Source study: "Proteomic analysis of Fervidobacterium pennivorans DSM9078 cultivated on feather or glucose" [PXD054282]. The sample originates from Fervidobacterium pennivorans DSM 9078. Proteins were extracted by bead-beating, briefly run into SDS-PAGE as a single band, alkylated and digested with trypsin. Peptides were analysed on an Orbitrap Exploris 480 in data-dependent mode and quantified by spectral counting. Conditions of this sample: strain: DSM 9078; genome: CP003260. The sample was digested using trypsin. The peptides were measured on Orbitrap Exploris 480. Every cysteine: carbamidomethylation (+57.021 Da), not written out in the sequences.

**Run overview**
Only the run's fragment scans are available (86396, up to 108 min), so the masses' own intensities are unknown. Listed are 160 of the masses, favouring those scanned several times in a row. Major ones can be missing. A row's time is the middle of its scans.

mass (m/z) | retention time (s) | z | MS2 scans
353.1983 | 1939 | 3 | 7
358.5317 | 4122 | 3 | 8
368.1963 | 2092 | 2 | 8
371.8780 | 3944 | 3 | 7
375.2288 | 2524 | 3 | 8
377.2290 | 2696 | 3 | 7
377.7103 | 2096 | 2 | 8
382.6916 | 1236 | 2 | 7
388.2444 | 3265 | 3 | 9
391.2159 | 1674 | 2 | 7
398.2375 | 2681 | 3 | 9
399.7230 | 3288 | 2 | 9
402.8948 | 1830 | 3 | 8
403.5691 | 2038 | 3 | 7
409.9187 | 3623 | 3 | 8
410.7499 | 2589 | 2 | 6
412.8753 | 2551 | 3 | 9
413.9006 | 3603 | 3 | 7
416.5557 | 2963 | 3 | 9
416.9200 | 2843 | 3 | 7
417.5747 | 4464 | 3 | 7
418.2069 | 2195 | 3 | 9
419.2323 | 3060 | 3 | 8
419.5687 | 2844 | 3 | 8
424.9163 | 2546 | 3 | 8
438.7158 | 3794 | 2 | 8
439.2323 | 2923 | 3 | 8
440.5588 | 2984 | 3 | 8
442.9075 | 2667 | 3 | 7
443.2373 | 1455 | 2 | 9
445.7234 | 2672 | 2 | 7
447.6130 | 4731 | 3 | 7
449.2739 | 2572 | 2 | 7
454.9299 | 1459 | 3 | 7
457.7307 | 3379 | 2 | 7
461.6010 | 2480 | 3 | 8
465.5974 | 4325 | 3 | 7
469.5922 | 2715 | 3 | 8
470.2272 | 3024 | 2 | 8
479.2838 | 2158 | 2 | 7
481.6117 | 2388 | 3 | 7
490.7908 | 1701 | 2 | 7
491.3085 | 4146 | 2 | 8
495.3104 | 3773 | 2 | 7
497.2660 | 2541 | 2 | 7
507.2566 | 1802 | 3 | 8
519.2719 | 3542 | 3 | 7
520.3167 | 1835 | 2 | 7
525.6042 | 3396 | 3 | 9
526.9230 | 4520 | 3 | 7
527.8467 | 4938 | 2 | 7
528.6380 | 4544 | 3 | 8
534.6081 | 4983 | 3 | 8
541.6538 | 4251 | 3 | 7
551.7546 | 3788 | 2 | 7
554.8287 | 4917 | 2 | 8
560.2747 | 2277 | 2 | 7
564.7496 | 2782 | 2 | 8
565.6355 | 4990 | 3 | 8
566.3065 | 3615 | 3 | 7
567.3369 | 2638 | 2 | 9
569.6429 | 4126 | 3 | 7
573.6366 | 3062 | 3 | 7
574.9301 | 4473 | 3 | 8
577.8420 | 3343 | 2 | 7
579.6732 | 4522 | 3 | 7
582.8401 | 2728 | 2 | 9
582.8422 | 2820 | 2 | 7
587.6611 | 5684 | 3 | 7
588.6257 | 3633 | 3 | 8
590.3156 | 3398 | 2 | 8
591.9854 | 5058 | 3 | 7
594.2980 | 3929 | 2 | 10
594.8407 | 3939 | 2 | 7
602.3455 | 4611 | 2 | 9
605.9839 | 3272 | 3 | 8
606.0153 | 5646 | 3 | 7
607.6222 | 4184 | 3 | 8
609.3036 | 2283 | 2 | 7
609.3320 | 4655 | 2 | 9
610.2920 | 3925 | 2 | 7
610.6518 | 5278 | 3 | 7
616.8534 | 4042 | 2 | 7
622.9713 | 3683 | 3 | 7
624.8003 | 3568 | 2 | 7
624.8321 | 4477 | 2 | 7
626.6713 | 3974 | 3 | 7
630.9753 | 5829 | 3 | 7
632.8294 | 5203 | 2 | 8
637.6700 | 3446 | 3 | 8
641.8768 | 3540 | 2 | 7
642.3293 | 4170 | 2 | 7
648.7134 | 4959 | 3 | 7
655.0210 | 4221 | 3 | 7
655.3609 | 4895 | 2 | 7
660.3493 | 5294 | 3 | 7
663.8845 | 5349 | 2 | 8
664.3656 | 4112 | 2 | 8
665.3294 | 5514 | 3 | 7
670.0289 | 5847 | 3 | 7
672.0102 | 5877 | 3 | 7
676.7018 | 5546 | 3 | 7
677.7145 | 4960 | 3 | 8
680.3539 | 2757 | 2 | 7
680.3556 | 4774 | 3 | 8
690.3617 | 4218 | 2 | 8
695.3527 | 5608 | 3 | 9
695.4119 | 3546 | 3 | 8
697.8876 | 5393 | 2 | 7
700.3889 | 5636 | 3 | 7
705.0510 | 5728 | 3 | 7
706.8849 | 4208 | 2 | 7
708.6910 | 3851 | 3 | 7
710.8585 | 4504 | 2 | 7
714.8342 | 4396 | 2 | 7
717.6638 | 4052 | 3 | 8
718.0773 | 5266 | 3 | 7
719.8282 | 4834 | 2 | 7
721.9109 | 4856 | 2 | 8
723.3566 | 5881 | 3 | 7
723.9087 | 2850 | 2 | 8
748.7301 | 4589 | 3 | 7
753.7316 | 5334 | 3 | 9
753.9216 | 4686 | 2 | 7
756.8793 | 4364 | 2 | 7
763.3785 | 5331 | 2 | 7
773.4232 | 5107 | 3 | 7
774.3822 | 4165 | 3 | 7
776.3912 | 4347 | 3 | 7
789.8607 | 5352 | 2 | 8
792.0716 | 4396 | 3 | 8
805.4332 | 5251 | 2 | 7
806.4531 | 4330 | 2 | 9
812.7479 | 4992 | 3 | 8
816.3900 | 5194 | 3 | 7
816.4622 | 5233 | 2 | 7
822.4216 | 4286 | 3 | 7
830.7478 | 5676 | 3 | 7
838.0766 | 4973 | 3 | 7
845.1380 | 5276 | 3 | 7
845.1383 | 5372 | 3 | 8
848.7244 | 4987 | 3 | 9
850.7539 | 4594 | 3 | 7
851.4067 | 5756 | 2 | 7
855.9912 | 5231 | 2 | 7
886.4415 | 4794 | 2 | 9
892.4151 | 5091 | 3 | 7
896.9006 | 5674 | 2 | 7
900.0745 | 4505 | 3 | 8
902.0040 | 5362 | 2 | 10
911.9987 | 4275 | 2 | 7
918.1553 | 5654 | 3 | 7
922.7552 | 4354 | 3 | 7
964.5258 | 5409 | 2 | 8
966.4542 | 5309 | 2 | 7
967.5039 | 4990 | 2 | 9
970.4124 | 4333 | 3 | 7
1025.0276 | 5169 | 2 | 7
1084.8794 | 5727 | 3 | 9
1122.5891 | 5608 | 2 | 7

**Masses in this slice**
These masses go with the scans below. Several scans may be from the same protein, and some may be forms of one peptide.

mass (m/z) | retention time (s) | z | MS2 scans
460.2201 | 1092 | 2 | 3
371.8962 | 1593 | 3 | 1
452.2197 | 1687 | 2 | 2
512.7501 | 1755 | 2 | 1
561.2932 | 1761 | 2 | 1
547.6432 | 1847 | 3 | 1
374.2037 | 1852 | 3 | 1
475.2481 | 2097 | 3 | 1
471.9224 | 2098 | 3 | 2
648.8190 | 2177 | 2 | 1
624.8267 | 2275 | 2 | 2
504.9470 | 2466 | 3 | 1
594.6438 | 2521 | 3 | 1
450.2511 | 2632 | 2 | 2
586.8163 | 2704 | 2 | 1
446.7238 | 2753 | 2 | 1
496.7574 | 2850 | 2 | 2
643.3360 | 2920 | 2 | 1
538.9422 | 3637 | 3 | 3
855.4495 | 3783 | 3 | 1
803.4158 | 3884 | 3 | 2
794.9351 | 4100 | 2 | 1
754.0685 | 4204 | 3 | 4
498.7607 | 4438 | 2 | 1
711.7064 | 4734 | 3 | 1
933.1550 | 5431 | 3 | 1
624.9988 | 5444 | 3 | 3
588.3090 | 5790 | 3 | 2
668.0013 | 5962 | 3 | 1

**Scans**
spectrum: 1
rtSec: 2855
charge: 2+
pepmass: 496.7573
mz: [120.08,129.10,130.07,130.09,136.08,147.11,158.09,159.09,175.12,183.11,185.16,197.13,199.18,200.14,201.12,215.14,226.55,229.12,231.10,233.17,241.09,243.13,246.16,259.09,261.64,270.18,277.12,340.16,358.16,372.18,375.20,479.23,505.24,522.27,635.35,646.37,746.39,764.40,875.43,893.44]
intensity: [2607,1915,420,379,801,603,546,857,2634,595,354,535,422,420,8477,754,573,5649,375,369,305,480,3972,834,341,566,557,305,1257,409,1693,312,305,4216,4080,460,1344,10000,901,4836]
Candidates, best first: {"VEELFEAR": "confident, 99%"}
Protein: DNA-directed RNA polymerase subunit beta' (rpoC, H9UF08)
Fragment matches: 120.08 imm. F | 158.09 y1-NH3 | 175.12 y1 | 201.12 a2 | 215.14 internal EL-CO | 229.12 b2 | 231.10 internal EE-CO | 243.13 internal EL | 246.16 y2 | 259.09 internal EE | 261.64 y4 2+ | 277.12 internal FE | 358.16 b3 | 375.20 y3 | 505.24 y4-NH3 | 522.27 y4 | 635.35 y5 | 746.39 y6-H2O | 764.40 y6 | 875.43 y7-H2O | 893.44 y7

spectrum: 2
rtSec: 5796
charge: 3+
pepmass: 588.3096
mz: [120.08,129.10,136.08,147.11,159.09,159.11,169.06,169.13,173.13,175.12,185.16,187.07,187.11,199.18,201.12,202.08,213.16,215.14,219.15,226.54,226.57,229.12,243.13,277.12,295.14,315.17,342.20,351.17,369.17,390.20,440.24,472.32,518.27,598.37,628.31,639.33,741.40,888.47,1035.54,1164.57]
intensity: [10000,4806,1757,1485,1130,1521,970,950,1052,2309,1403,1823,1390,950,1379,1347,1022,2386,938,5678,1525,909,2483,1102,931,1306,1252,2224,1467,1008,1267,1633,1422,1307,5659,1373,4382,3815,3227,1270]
Candidates, best first: {"EGLSVLEFFISTHGAR": "confident, 99%"}
Protein: DNA-directed RNA polymerase subunit beta' (rpoC, H9UF08)
Fragment matches: 120.08 imm. F | 159.11 internal SV-CO | 169.06 b2-H2O | 173.13 internal LS-CO | 175.12 y1 | 185.16 internal VL-CO | 187.07 b2 | 187.11 internal SV | 201.12 internal LS | 213.16 internal VL | 215.14 internal LE-CO | 243.13 internal LE | 277.12 internal EF | 295.14 internal FF | 342.20 internal VLE | 369.17 b4-H2O | 390.20 internal LEF | 440.24 y4 | 518.27 y9 2+ | 628.31 y6 | 639.33 y11 2+ | 741.40 y7 | 888.47 y8 | 1035.54 y9 | 1164.57 y10

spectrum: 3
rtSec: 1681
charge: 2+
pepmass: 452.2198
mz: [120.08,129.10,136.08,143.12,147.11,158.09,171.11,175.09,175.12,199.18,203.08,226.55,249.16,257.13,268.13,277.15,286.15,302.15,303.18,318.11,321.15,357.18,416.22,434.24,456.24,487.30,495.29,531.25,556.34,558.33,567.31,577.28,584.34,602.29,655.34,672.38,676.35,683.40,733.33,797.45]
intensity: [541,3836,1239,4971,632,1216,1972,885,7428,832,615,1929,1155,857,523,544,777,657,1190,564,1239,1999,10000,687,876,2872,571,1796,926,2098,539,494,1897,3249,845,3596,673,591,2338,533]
Candidates, best first: {"GLMADPSGR": "confident, 98%"}
Protein: DNA-directed RNA polymerase subunit beta' (rpoC, H9UF08)
Fragment matches: 143.12 a2 | 158.09 y1-NH3 | 171.11 b2 | 175.09 internal MA-CO | 175.12 y1 | 203.08 internal MA | 302.15 b3 | 318.11 internal MAD | 416.22 y4 | 531.25 y5 | 602.29 y6 | 733.33 y7

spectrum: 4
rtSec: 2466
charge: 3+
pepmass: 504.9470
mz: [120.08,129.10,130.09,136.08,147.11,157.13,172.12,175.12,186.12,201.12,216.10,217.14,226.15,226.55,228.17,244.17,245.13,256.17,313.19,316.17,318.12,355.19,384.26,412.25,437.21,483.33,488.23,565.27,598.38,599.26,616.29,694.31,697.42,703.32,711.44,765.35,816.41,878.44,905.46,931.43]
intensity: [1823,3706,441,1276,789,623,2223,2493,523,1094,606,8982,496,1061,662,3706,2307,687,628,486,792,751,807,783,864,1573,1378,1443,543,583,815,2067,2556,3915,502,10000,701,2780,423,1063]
Candidates, best first: {"VKGVVVDISQDEPK": "confident, 99%"}
Protein: DNA-directed RNA polymerase subunit beta' (rpoC, H9UF08)
Fragment matches: 129.10 y1-H2O | 130.09 y1-NH3 | 147.11 y1 | 226.15 y2-H2O | 228.17 b2 | 244.17 y2 | 256.17 internal GVV | 355.19 y3-H2O | 384.26 b4 | 483.33 b5 | 488.23 y4 | 599.26 y5-NH3 | 616.29 y5 | 697.42 b7 | 703.32 y6 | 816.41 y7 | 931.43 y8
Probably mixed in: MLAEQFDR [z=2] - 175.12 y1 | 245.13 b2 | 316.17 b3 | 437.21 y3 | 565.27 y4 | 694.31 y5 | 765.35 y6 | 878.44 y7

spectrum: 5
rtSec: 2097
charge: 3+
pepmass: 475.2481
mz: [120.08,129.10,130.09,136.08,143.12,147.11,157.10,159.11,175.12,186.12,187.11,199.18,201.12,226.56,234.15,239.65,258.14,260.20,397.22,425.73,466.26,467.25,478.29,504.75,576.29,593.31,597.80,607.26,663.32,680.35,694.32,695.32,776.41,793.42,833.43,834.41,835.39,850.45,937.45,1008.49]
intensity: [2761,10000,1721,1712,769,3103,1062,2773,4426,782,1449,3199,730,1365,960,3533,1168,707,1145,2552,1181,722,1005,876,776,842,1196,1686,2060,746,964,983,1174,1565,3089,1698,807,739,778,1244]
Candidates, best first: {"LYKEGLLSDEEK": "fairly confident, 90%"}
Protein: DNA-directed RNA polymerase subunit beta' (rpoC, H9UF08)
Fragment matches: 129.10 y1-H2O | 130.09 y1-NH3 | 136.08 imm. Y | 147.11 y1 | 258.14 y2-H2O | 607.26 y5 | 833.43 y7

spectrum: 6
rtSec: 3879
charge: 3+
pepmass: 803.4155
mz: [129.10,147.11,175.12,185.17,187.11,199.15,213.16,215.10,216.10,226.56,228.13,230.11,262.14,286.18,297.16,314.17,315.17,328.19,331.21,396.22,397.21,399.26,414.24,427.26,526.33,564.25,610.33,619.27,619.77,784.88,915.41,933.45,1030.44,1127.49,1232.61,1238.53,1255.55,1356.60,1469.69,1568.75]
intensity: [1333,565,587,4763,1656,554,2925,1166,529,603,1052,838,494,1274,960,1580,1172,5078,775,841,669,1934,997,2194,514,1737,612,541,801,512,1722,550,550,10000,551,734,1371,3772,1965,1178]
Candidates, best first: {"LVDVVQSVVITQPDCGTHEGVR": "confident, 99%"}
Protein: DNA-directed RNA polymerase subunit beta' (rpoC, H9UF08)
Fragment matches: 175.12 y1 | 185.17 a2 | 187.11 internal SV | 199.15 internal VV | 213.16 b2 | 215.10 internal VD | 216.10 internal QS | 228.13 internal VQ | 230.11 internal TQ | 286.18 internal SVV | 297.16 internal VQS-H2O | 314.17 internal VDV | 315.17 internal VQS | 328.19 b3 | 331.21 y3 | 399.26 a4 | 414.24 internal VVQS | 427.26 b4 | 564.25 y10 2+ | 619.27 y11-H2O 2+ | 619.77 y11-NH3 2+ | 784.88 y14 2+ | 915.41 y8 | 933.45 y17-NH3 2+ | 1030.44 y9 | 1127.49 y10 | 1238.53 y11-NH3 | 1255.55 y11 | 1356.60 y12 | 1469.69 y13 | 1568.75 y14

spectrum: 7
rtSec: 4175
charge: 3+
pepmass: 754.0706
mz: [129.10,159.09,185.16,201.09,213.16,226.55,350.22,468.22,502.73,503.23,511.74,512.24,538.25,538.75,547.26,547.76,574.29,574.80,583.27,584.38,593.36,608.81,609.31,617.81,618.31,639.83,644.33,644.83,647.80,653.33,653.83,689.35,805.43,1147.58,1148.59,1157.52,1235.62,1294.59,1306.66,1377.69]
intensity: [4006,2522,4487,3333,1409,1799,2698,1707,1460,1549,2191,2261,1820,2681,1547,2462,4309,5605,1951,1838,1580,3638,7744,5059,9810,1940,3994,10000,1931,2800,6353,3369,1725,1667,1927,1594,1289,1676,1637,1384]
Candidates, best first: {"KIYIQDELGTIHEYVVPSR": "tentative, 60%", "anything else": "tentative, 40%"}
Protein: DNA-directed RNA polymerase subunit beta' (rpoC, H9UF08), if the peptide is right
Fragment matches: nothing assigned

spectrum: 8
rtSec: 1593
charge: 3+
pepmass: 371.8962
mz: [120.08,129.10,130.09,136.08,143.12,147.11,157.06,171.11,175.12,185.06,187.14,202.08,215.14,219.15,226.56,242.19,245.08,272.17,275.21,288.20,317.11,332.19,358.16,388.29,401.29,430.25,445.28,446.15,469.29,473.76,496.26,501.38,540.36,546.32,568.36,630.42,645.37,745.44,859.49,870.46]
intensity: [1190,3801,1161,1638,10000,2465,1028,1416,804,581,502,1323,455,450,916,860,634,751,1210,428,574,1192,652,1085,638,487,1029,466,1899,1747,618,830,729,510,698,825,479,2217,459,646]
Candidates, best first: {"VRVNVTIGQK": "confident, 99%"}
Protein: DNA-directed RNA polymerase subunit beta' (rpoC, H9UF08)
Fragment matches: 120.08 b2-NH3 2+ | 129.10 y1-H2O | 130.09 y1-NH3 | 147.11 y1 | 332.19 y3 | 445.28 y4 | 469.29 b4 | 540.36 a5 | 546.32 y5 | 568.36 b5
Probably mixed in: GLSNDEILKK [z=3] - 171.11 b2 | 275.21 y2 | 388.29 y3 | 501.38 y4 | 630.42 y5 | 745.44 y6 | 859.49 y7

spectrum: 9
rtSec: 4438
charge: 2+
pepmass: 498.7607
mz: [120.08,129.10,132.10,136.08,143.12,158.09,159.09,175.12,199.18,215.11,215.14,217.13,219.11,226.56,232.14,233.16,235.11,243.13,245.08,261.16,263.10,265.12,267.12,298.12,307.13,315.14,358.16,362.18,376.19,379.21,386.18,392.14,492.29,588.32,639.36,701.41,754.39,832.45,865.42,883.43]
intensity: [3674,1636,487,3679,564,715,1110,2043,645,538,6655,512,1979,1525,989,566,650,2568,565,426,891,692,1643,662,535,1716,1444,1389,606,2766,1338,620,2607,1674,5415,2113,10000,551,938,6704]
Candidates, best first: {"IEDFIFGR": "confident, 99%"}
Protein: DNA-directed RNA polymerase subunit beta' (rpoC, H9UF08)
Fragment matches: 120.08 imm. F | 158.09 y1-NH3 | 175.12 y1 | 215.11 y2-NH3 | 215.14 a2 | 232.14 y2 | 233.16 internal FI-CO | 235.11 internal DF-CO | 243.13 b2 | 245.08 internal ED | 261.16 internal FI | 263.10 internal DF | 358.16 b3 | 362.18 y3-NH3 | 376.19 internal DFI | 379.21 y3 | 392.14 internal EDF | 492.29 y4 | 639.36 y5 | 754.39 y6 | 865.42 y7-H2O | 883.43 y7

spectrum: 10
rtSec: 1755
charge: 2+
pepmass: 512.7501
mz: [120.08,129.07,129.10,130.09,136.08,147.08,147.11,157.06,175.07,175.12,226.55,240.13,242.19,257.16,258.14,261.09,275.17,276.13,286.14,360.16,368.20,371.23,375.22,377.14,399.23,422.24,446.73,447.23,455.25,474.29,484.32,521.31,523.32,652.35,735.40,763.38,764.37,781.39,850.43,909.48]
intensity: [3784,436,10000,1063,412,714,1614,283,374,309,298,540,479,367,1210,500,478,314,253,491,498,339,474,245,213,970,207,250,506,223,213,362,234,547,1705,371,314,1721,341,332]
Candidates, best first: {"SSDNFVVEK": "confident, 99%"}
Protein: DNA-directed RNA polymerase subunit beta' (rpoC, H9UF08)
Fragment matches: 120.08 imm. F | 129.10 y1-H2O | 130.09 y1-NH3 | 147.08 a2 | 147.11 y1 | 157.06 b2-H2O | 175.07 b2 | 258.14 y2-H2O | 368.20 y6 2+ | 375.22 y3 | 377.14 internal DNF | 474.29 y4 | 735.40 y6 | 850.43 y7
Probably mixed in: LKEMVFQK [z=2] - 242.19 b2 | 275.17 y2 | 371.23 b3 | 422.24 y3 | 521.31 y4 | 652.35 y5 | 781.39 y6 | 909.48 y7

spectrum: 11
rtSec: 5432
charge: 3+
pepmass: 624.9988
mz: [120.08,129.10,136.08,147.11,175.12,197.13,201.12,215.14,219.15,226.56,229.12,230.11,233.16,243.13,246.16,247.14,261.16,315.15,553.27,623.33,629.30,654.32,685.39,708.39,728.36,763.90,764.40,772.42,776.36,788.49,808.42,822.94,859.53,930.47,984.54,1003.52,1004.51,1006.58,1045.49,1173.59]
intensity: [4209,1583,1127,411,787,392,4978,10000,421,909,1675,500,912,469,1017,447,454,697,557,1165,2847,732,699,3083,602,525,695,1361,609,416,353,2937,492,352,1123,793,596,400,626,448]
Candidates, best first: {"DITQGLPRVEELFEAR": "fairly confident, 90%"}
Protein: DNA-directed RNA polymerase subunit beta' (rpoC, H9UF08)
Fragment matches: 120.08 imm. F | 175.12 y1 | 197.13 internal IT-H2O | 201.12 a2 | 215.14 internal IT | 229.12 b2 | 230.11 internal TQ | 233.16 internal LF-CO | 243.13 internal EL | 246.16 y2 | 261.16 internal LF | 623.33 y10 2+ | 708.39 y12 2+ | 763.90 y13-NH3 2+ | 764.40 y13-NH3 2+ 13C | 772.42 y13 2+ | 822.94 y14 2+

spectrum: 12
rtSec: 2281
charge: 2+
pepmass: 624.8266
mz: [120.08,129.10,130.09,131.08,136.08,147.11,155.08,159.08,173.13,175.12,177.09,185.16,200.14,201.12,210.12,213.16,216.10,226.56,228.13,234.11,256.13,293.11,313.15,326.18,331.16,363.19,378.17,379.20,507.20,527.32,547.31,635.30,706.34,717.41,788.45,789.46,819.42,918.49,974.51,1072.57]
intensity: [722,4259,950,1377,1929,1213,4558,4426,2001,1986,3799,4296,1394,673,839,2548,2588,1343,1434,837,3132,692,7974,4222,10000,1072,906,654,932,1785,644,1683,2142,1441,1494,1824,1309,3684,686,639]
Candidates, best first: {"VLAKDVYEPGTG": "confident, 99%"}
Protein: DNA-directed RNA polymerase subunit beta' (rpoC, H9UF08)
Fragment matches: 136.08 imm. Y | 155.08 internal PG | 159.08 y2-H2O | 177.09 y2 | 185.16 a2 | 200.14 internal AK | 213.16 b2 | 216.10 y3-H2O | 234.11 y3 | 256.13 internal PGT | 293.11 internal YE | 313.15 y4-H2O | 331.16 y4 | 378.17 internal DVY | 507.20 internal DVYE | 527.32 b5 | 789.46 b7 | 918.49 b8 | 1072.57 b10

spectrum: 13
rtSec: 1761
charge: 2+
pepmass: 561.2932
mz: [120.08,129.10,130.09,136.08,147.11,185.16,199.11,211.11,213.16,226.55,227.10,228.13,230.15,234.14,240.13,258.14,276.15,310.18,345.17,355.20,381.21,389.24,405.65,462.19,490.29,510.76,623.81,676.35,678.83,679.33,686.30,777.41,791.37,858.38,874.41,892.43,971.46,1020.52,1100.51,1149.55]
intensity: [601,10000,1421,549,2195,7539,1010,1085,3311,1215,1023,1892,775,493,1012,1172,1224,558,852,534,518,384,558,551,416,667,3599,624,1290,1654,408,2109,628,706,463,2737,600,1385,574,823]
Candidates, best first: {"TKDPEGIFSK": "confident, 99%"}
Protein: DNA-directed RNA polymerase subunit beta' (rpoC, H9UF08)
Fragment matches: 120.08 imm. F | 129.10 y1-H2O | 130.09 y1-NH3 | 147.11 y1 | 230.15 b2 | 234.14 y2 | 345.17 b3 | 381.21 y3 | 510.76 y9 2+ | 777.41 y7 | 892.43 y8

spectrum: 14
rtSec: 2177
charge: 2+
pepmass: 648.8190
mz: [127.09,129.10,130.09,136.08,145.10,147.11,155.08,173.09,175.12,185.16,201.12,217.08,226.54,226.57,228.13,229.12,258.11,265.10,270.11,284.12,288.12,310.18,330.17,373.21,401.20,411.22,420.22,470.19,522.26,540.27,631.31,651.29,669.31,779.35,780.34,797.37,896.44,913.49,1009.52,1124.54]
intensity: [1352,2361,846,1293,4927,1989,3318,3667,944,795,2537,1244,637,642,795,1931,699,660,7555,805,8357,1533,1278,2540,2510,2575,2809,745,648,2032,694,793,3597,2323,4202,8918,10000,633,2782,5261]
Candidates, best first: {"ATDLVQEETYK": "confident, 99%"}
Protein: DNA-directed RNA polymerase subunit beta' (rpoC, H9UF08)
Fragment matches: 129.10 y1-H2O | 130.09 y1-NH3 | 136.08 imm. Y | 145.10 a2 | 147.11 y1 | 155.08 b2-H2O | 173.09 b2 | 201.12 internal DL-CO | 217.08 internal TD | 228.13 internal VQ | 229.12 internal DL | 258.11 internal QE | 270.11 b3-H2O | 288.12 b3 | 310.18 y2 | 330.17 internal TDL | 373.21 a4 | 401.20 b4 | 411.22 y3 | 522.26 y4-H2O | 540.27 y4 | 651.29 y5-H2O | 669.31 y5 | 779.35 y6-H2O | 780.34 y6-NH3 | 797.37 y6 | 896.44 y7 | 1009.52 y8 | 1124.54 y9

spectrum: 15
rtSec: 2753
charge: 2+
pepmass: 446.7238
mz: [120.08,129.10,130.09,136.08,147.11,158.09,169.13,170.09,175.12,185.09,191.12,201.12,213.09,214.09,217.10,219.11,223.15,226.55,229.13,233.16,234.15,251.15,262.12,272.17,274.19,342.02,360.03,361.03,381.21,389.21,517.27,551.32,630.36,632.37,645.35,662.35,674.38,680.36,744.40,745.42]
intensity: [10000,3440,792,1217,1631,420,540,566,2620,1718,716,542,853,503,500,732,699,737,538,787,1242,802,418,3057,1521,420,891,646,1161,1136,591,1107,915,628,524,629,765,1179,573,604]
Relative to scan 13, this peptide measures about 229.14 Da lighter. Shared peaks include that scan's y1, y2 and y3.
Candidates, best first: {"DPEGIFSK": "confident, 99%"}
Protein: DNA-directed RNA polymerase subunit beta' (rpoC, H9UF08)
Fragment matches: 120.08 imm. F | 129.10 y1-H2O | 130.09 y1-NH3 | 147.11 y1 | 185.09 a2 | 213.09 b2 | 234.15 y2 | 381.21 y3 | 389.21 y7 2+ | 551.32 y5 | 662.35 y6-H2O | 680.36 y6

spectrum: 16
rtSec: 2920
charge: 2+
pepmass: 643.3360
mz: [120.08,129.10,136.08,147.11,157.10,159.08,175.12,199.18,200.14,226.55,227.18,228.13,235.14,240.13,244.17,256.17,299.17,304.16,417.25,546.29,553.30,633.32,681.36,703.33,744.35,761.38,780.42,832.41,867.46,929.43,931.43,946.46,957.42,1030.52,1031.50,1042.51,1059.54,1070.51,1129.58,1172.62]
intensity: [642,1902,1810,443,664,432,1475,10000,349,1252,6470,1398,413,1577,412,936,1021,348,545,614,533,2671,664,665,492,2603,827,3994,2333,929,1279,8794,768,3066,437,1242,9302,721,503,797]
Against scan 4, the neutral mass is about 227.16 Da lighter. The peaks in common include scan 4's y1, y2, y6 and y8. Moved by the same mass: that scan's b4 to 157.10 (b2 here), b5 to 256.17 (b3 here).
Candidates, best first: {"GVVVDISQDEPK": "confident, 99%"}
Protein: DNA-directed RNA polymerase subunit beta' (rpoC, H9UF08)
Fragment matches: 129.10 a2 | 147.11 y1 | 157.10 b2 | 244.17 y2 | 256.17 b3 | 703.33 y6 | 780.42 b8-H2O | 931.43 y8 | 1030.52 y9 | 1042.51 b10 | 1129.58 y10
Probably mixed in: IIINAQSEIER [z=2] - 175.12 y1 | 227.18 b2 | 304.16 y2 | 417.25 y3 | 546.29 y4 | 633.32 y5 | 761.38 y6 | 832.41 y7 | 946.46 y8 | 1059.54 y9 | 1172.62 y10

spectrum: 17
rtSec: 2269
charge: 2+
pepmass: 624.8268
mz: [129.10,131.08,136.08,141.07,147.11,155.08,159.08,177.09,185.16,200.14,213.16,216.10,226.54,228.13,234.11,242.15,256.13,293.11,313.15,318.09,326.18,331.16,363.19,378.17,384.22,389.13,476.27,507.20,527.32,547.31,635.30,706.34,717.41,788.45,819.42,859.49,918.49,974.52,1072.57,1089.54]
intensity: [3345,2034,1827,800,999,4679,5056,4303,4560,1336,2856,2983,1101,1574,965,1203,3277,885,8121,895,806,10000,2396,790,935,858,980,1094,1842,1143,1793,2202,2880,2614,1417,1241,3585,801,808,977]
Same precursor as scan 12 and at about the same time. The peaks in common include scan 12's b2, b5, b8, b10, y2, y3 and y4.
Candidates, best first: {"VLAKDVYEPGTG": "fairly confident, 90%"}
Protein: DNA-directed RNA polymerase subunit beta' (rpoC, H9UF08)
Fragment matches: 136.08 imm. Y | 155.08 internal PG | 159.08 y2-H2O | 177.09 y2 | 185.16 a2 | 200.14 internal AK | 213.16 b2 | 216.10 y3-H2O | 234.11 y3 | 256.13 internal PGT | 293.11 internal YE | 313.15 y4-H2O | 331.16 y4 | 378.17 internal DVY | 527.32 b5 | 918.49 b8 | 1072.57 b10

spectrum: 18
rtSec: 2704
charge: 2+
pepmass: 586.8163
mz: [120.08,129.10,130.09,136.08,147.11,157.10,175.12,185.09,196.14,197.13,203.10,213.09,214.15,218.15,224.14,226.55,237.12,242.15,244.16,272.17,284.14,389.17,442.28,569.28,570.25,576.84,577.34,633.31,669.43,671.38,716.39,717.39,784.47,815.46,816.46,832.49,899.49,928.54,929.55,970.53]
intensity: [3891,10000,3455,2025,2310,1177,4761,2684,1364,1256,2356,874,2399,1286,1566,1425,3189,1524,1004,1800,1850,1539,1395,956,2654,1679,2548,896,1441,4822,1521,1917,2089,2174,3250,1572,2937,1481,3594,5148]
Candidates, best first: {"TTADITQGLPR": "confident, 99%"}
Protein: DNA-directed RNA polymerase subunit beta' (rpoC, H9UF08)
Fragment matches: 175.12 y1 | 185.09 b2-H2O | 203.10 b2 | 272.17 y2 | 389.17 b4 | 442.28 y4 | 671.38 y6 | 784.47 y7 | 899.49 y8 | 970.53 y9

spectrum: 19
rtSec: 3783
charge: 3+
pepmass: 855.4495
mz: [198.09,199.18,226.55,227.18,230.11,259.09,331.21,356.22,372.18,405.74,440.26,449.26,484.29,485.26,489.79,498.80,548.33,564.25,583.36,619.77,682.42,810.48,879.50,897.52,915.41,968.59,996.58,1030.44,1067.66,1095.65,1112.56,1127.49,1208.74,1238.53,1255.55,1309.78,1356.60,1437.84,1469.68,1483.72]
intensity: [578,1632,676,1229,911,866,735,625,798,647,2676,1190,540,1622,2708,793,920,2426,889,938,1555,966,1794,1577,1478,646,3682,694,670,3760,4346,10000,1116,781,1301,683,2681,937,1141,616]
Relative to scan 6, the neutral mass is about 156.10 Da heavier. Shared peaks include that scan's y3, y8, y9, y10, y10 2+, y11, y12 and y13. Shifted by that mass: that scan's b3 to 484.29 (b4 here), b4 to 583.36 (b5 here).
Candidates, best first: {"RLVDVVQSVVITQPDCGTHEGVR": "confident, 99%"}
Protein: DNA-directed RNA polymerase subunit beta' (rpoC, H9UF08)
Fragment matches: 230.11 internal TQ | 331.21 y3 | 405.74 b7 2+ | 440.26 b8-H2O 2+ | 449.26 b8 2+ | 484.29 b4 | 489.79 b9-H2O 2+ | 498.80 b9 2+ | 548.33 b10 2+ | 564.25 y10 2+ | 583.36 b5 | 619.77 y11-NH3 2+ | 682.42 b6 | 810.48 b7 | 879.50 b8-H2O | 897.52 b8 | 915.41 y8 | 968.59 a9 | 996.58 b9 | 1030.44 y9 | 1095.65 b10 | 1127.49 y10 | 1208.74 b11 | 1238.53 y11-NH3 | 1255.55 y11 | 1309.78 b12 | 1356.60 y12 | 1437.84 b13 | 1469.68 y13

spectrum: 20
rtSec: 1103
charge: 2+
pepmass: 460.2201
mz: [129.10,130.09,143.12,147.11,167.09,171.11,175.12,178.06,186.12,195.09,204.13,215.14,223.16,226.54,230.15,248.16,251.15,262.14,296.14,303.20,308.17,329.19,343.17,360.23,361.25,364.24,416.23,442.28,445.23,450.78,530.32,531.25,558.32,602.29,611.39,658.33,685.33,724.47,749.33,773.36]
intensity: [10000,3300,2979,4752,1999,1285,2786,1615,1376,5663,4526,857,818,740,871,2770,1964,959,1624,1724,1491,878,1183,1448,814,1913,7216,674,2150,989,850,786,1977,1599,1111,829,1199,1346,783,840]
Compared with scan 3, this peptide measures about 16.00 Da heavier. Shared peaks include that scan's b2, y1, y4 and y6. Shifted by that mass: scan 3's y7 to 749.33.
Candidates, best first: {"GLM[Oxidation]ADPSGR": "confident, 99%"}
Protein: DNA-directed RNA polymerase subunit beta' (rpoC, H9UF08)
Fragment matches: 143.12 a2 | 171.11 b2 | 175.12 y1 | 416.23 y4 | 602.29 y6 | 685.33 y7-CH4SO | 749.33 y7
Probably mixed in: GHLHIITK [z=2] - 147.11 y1 | 195.09 b2 | 248.16 y2 | 308.17 b3 | 361.25 y3 | 445.23 b4 | 558.32 b5 | 611.39 y5 | 724.47 y6

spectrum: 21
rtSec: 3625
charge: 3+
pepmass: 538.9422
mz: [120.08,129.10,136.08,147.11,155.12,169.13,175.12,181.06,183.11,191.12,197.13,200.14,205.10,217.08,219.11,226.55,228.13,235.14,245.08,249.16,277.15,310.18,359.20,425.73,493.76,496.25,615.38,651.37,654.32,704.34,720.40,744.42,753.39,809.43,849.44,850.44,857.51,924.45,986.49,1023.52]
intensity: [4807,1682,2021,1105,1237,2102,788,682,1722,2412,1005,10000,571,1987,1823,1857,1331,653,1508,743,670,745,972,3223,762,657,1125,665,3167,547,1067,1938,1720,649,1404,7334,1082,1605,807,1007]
Candidates, best first: {"DELGTIHEYVVPSR": "fairly confident, 90%"}
Protein: DNA-directed RNA polymerase subunit beta' (rpoC, H9UF08)
Fragment matches: 136.08 imm. Y | 175.12 y1 | 217.08 a2 | 245.08 b2 | 359.20 y3 | 493.76 y8 2+ | 720.40 y6 | 849.44 y7 | 986.49 y8

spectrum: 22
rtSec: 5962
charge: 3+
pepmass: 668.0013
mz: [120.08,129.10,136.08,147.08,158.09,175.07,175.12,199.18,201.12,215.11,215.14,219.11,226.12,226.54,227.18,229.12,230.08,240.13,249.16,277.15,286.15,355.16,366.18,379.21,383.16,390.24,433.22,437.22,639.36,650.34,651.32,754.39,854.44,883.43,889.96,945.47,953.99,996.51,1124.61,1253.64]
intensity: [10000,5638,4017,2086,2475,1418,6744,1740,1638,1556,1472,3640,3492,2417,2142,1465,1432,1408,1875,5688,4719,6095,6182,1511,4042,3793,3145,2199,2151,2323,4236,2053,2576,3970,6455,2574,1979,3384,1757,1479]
Relative to scan 9, this peptide measures about 1005.48 Da heavier. Recurring here: scan 9's y1, y3, y5, y6 and y7.
Candidates, best first: {"SSDNFVVEKIEDFIFGR": "confident, 99%"}
Protein: DNA-directed RNA polymerase subunit beta' (rpoC, H9UF08)
Fragment matches: 120.08 imm. F | 147.08 a2 | 158.09 y1-NH3 | 175.07 b2 | 175.12 y1 | 215.11 y2-NH3 | 379.21 y3 | 639.36 y5 | 754.39 y6 | 883.43 y7 | 996.51 y8 | 1124.61 y9 | 1253.64 y10

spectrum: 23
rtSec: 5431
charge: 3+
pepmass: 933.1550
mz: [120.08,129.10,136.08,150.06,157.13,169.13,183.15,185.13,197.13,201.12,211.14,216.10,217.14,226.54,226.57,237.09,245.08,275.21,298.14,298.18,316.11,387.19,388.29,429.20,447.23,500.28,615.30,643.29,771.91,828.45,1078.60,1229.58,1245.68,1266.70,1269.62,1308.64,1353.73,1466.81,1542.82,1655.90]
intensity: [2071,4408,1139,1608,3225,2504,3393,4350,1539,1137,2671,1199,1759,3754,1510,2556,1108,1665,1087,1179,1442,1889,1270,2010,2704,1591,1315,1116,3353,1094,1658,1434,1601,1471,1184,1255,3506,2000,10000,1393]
Candidates, best first: {"LAEDVDLGTEVLPAESELNWEVIKK": "fairly confident, 90%"}
Protein: DNA-directed RNA polymerase subunit beta' (rpoC, H9UF08)
Fragment matches: 129.10 y1-H2O | 157.13 a2 | 185.13 b2 | 275.21 y2 | 298.14 internal PAE | 316.11 internal AED | 387.19 internal DLGT | 388.29 y3 | 429.20 b4 | 615.30 a6 | 643.29 b6 | 771.91 y13 2+ | 828.45 y14 2+ | 1245.68 y10 | 1542.82 y13 | 1655.90 y14

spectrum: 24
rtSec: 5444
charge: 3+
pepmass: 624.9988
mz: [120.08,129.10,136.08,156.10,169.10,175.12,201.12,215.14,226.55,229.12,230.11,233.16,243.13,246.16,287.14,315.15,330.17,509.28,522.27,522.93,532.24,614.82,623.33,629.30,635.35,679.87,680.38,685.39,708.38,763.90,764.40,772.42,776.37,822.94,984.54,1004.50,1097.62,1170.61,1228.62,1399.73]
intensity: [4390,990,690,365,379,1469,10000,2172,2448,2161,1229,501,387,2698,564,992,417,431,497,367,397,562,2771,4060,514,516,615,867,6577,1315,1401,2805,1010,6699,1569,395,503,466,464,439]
The same precursor as scan 11 and at about the same time. Recurring here: scan 11's b2, y1, y2, y10 2+, y12 2+, y13 2+ and y14 2+.
Candidates, best first: {"DITQGLPRVEELFEAR": "confident, 99%"}
Protein: DNA-directed RNA polymerase subunit beta' (rpoC, H9UF08)
Fragment matches: 120.08 imm. F | 175.12 y1 | 201.12 a2 | 215.14 internal IT | 229.12 b2 | 230.11 internal TQ | 243.13 internal EL | 246.16 y2 | 287.14 internal TQG | 330.17 b3 | 522.27 y4 | 614.82 y10-NH3 2+ | 623.33 y10 2+ | 635.35 y5 | 679.87 y11 2+ | 708.38 y12 2+ | 763.90 y13-NH3 2+ | 764.40 y6 | 772.42 y13 2+ | 822.94 y14 2+ | 1228.62 y10-NH3

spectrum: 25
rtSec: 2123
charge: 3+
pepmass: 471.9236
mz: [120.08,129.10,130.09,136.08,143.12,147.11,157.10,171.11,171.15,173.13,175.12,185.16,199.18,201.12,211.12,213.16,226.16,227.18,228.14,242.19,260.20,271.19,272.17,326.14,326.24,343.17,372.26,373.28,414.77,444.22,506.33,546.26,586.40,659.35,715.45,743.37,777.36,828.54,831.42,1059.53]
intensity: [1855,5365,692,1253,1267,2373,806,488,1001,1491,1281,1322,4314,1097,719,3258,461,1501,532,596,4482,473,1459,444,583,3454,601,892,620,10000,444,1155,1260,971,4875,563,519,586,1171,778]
Compared with scan 16, this peptide measures about 128.09 Da heavier. Shared peaks include scan 16's b2 and y1. Moved by the same mass: that scan's y2 to 372.26 (y3 here), y6 to 831.42 (y7 here), y8 to 1059.53 (y9 here).
Candidates, best first: {"GVVVDISQDEPKK": "fairly confident, 90%"}
Protein: DNA-directed RNA polymerase subunit beta' (rpoC, H9UF08)
Fragment matches: 129.10 a2 | 130.09 y1-NH3 | 147.11 y1 | 157.10 b2 | 372.26 y3 | 831.42 y7 | 1059.53 y9

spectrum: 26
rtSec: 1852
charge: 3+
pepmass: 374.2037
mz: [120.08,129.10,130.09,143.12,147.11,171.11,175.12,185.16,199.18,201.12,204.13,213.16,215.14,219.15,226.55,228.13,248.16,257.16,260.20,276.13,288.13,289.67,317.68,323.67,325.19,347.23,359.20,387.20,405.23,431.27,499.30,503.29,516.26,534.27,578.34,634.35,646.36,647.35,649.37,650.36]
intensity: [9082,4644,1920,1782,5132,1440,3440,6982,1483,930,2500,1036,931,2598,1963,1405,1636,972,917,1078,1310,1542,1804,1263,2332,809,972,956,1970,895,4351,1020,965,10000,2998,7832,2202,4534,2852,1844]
Candidates, best first: {"VEELFEARK": "tentative, 40%", "EISGRETVTK isolated at M+1": "doubtful, 10%", "anything else": "tentative, 50%"}
The evidence is split between these peptides.
Protein: DNA-directed RNA polymerase subunit beta' (rpoC, H9UF08), if the peptide is right
Fragment matches (best match): 120.08 imm. F | 129.10 y1-H2O | 130.09 y1-NH3 | 147.11 y1 | 201.12 a2 | 503.29 y4 | 650.36 y5

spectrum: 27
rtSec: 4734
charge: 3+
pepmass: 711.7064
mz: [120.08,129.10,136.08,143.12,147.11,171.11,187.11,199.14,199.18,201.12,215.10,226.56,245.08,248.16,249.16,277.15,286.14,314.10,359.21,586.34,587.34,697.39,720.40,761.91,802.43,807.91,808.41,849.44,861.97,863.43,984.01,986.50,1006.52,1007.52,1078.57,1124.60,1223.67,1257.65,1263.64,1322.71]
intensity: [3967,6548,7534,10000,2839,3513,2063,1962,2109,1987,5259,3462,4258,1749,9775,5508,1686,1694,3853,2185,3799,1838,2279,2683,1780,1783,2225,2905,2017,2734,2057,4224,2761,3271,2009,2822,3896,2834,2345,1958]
Candidates, best first: {"IYIQDELGTIHEYVVPSR isolated at M+1": "fairly confident, 90%"}
Protein: DNA-directed RNA polymerase subunit beta' (rpoC, H9UF08)
Fragment matches: 136.08 imm. Y | 249.16 a2 | 277.15 b2 | 359.21 y3 | 720.40 y6 | 807.91 y14 2+ | 808.41 y14 2+ 13C | 849.44 y7 | 863.43 y15-NH3 2+ | 986.50 y8 | 1257.65 y11

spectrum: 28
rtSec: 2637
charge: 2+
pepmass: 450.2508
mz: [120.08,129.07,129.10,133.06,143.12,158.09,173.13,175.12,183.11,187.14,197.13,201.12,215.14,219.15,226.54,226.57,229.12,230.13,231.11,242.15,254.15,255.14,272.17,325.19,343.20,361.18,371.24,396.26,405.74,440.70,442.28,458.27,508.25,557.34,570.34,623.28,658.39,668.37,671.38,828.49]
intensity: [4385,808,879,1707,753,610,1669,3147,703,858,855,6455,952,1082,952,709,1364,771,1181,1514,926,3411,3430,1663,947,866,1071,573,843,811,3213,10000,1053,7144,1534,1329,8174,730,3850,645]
Relative to scan 18, this peptide measures about 273.13 Da lighter. The peaks in common include scan 18's y1, y2, y4 and y6.
Candidates, best first: {"DITQGLPR": "confident, 99%"}
Protein: DNA-directed RNA polymerase subunit beta' (rpoC, H9UF08)
Fragment matches: 158.09 y1-NH3 | 175.12 y1 | 201.12 a2 | 229.12 b2 | 255.14 y2-NH3 | 272.17 y2 | 325.19 internal ITQ-H2O | 343.20 internal ITQ | 442.28 y4 | 570.34 y5 | 671.38 y6

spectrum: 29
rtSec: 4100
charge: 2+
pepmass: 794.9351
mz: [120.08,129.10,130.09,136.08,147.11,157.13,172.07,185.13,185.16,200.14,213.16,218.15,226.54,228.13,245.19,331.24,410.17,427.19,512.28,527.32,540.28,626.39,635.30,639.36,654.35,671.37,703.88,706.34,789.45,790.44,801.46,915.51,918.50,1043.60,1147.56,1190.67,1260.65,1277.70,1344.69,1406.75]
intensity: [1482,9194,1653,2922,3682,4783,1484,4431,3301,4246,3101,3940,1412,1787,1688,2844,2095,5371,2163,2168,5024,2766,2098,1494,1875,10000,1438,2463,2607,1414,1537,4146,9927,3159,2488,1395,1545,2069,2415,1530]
Against scan 17, this peptide measures about 340.22 Da heavier. Shared peaks include that scan's b2, b5 and b8. Shifted by that mass: scan 17's y4 to 671.37 (y7 here).
Candidates, best first: {"VLAKDVYEPGTGNIL": "fairly confident, 85%", "anything else": "doubtful, 15%"}
Protein: DNA-directed RNA polymerase subunit beta' (rpoC, H9UF08)
Fragment matches: 136.08 imm. Y | 185.16 a2 | 213.16 b2 | 245.19 y2 | 427.19 internal PGTGN | 527.32 b5 | 540.28 internal PGTGNI | 626.39 b6 | 654.35 y7-NH3 | 671.37 y7 | 789.45 b7 | 918.50 b8 | 1344.69 b13

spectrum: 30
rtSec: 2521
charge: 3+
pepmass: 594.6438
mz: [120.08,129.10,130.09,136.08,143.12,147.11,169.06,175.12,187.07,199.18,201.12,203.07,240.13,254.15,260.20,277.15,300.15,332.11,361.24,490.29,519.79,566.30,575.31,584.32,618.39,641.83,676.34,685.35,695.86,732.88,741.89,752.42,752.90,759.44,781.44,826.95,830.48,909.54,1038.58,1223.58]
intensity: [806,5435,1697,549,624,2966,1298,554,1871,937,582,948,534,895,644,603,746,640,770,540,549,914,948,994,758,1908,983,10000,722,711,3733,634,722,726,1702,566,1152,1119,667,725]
Candidates, best first: {"EGLLSDEEKYKETIK": "confident, 99%"}
Protein: DNA-directed RNA polymerase subunit beta' (rpoC, H9UF08)
Fragment matches: 129.10 y1-H2O | 130.09 y1-NH3 | 136.08 imm. Y | 147.11 y1 | 169.06 b2-H2O | 187.07 b2 | 201.12 internal LS | 203.07 internal SD | 260.20 y2 | 300.15 b3 | 332.11 internal SDE | 361.24 y3 | 490.29 y4 | 519.79 y8 2+ | 575.31 y9-H2O 2+ | 584.32 y9 2+ | 618.39 y5 | 641.83 y10 2+ | 676.34 y11-H2O 2+ | 685.35 y11 2+ | 732.88 y12-H2O 2+ | 741.89 y12 2+ | 781.44 y6 | 826.95 y14 2+ | 909.54 y7 | 1038.58 y8

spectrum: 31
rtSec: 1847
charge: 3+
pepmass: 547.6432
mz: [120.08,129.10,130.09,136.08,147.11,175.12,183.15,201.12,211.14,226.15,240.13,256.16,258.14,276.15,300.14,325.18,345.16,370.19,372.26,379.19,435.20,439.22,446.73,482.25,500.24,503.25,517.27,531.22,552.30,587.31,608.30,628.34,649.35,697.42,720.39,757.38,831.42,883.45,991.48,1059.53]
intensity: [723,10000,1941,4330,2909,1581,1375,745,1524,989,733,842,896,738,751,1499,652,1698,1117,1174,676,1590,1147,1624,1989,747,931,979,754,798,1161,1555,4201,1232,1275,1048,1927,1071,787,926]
Relative to scan 4, this peptide measures about 128.09 Da heavier. Recurring here: scan 4's b7 and y1. Moved by the same mass: that scan's y2 to 372.26 (y3 here), y6 to 831.42 (y7 here), y8 to 1059.53 (y9 here).
Candidates, best first: {"VKGVVVDISQDEPKK": "fairly confident, 90%"}
Protein: DNA-directed RNA polymerase subunit beta' (rpoC, H9UF08)
Fragment matches: 129.10 y1-H2O | 130.09 y1-NH3 | 147.11 y1 | 211.14 b2-NH3 | 372.26 y3 | 697.42 b7 | 831.42 y7 | 1059.53 y9
Probably mixed in: DRVEKEYAPLYEK [z=3] - 276.15 y2 | 439.22 y3 | 500.24 b4 | 552.30 y4 | 628.34 b5 | 649.35 y5 | 720.39 y6 | 757.38 b6 | 883.45 y7 | 991.48 b8

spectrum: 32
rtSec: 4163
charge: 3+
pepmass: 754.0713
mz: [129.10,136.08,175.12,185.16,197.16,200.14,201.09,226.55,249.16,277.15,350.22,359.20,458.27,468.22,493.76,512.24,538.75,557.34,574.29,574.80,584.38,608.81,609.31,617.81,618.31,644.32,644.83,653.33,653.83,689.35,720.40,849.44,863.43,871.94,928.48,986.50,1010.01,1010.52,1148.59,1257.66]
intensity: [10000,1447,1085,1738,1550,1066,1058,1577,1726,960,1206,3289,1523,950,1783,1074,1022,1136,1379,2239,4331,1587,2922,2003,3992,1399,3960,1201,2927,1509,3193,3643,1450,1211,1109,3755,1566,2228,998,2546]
Compared with scan 21, this peptide measures about 645.39 Da heavier. The peaks in common include that scan's y1, y3, y6, y7, y8 and y8 2+.
Candidates, best first: {"KIYIQDELGTIHEYVVPSR": "confident, 99%"}
Protein: DNA-directed RNA polymerase subunit beta' (rpoC, H9UF08)
Fragment matches: 136.08 imm. Y | 175.12 y1 | 359.20 y3 | 458.27 y4 | 493.76 y8 2+ | 557.34 y5 | 720.40 y6 | 849.44 y7 | 863.43 y15-NH3 2+ | 871.94 y15 2+ | 928.48 y16 2+ | 986.50 y8 | 1010.01 y17 2+ | 1010.52 y17 2+ 13C | 1257.66 y11

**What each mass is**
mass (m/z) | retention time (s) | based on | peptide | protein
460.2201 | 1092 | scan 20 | GLM[Oxidation]ADPSGR | rpoC
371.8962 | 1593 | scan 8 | VRVNVTIGQK | rpoC
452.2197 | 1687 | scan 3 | GLMADPSGR | rpoC
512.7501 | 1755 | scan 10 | SSDNFVVEK | rpoC
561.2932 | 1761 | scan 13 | TKDPEGIFSK | rpoC
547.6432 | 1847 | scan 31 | VKGVVVDISQDEPKK | rpoC
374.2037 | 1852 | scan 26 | VEELFEARK (only a guess) | rpoC, if the peptide is right
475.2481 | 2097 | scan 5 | LYKEGLLSDEEK | rpoC
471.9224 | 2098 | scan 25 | GVVVDISQDEPKK | rpoC
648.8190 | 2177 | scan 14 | ATDLVQEETYK | rpoC
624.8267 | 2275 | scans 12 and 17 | VLAKDVYEPGTG | rpoC
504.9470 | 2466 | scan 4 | VKGVVVDISQDEPK | rpoC
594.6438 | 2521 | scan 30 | EGLLSDEEKYKETIK | rpoC
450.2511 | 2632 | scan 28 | DITQGLPR | rpoC
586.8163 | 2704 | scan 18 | TTADITQGLPR | rpoC
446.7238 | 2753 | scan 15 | DPEGIFSK | rpoC
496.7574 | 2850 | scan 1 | VEELFEAR | rpoC
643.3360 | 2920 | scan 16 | GVVVDISQDEPK | rpoC
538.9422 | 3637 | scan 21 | DELGTIHEYVVPSR | rpoC
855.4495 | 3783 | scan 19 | RLVDVVQSVVITQPDCGTHEGVR | rpoC
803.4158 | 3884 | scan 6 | LVDVVQSVVITQPDCGTHEGVR | rpoC
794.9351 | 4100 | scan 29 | VLAKDVYEPGTGNIL | rpoC
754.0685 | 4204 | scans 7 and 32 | KIYIQDELGTIHEYVVPSR | rpoC
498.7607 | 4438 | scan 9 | IEDFIFGR | rpoC
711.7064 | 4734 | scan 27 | IYIQDELGTIHEYVVPSR isolated at M+1 | rpoC
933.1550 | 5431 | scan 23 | LAEDVDLGTEVLPAESELNWEVIKK | rpoC
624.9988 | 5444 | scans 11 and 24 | DITQGLPRVEELFEAR | rpoC
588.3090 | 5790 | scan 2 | EGLSVLEFFISTHGAR | rpoC
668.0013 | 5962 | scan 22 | SSDNFVVEKIEDFIFGR | rpoC

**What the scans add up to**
- Scans 1, 2, 3, 4, 5, 6, 8, 9, 10, 11, 12, 13, 14, 15, 16, 17, 18, 19, 20, 21, 22, 23, 24, 25, 27, 28, 29, 30, 31 and 32: 27 peptides of DNA-directed RNA polymerase subunit beta' (rpoC, H9UF08). These scans cover residues 944-961, 966-976, 1009-1017, 1029-1044, 1063-1085, 1091-1122, 1174-1198, 1324-1342 and 1345-1397 of its 1650 residues. Scans 7 and 26 may belong here too.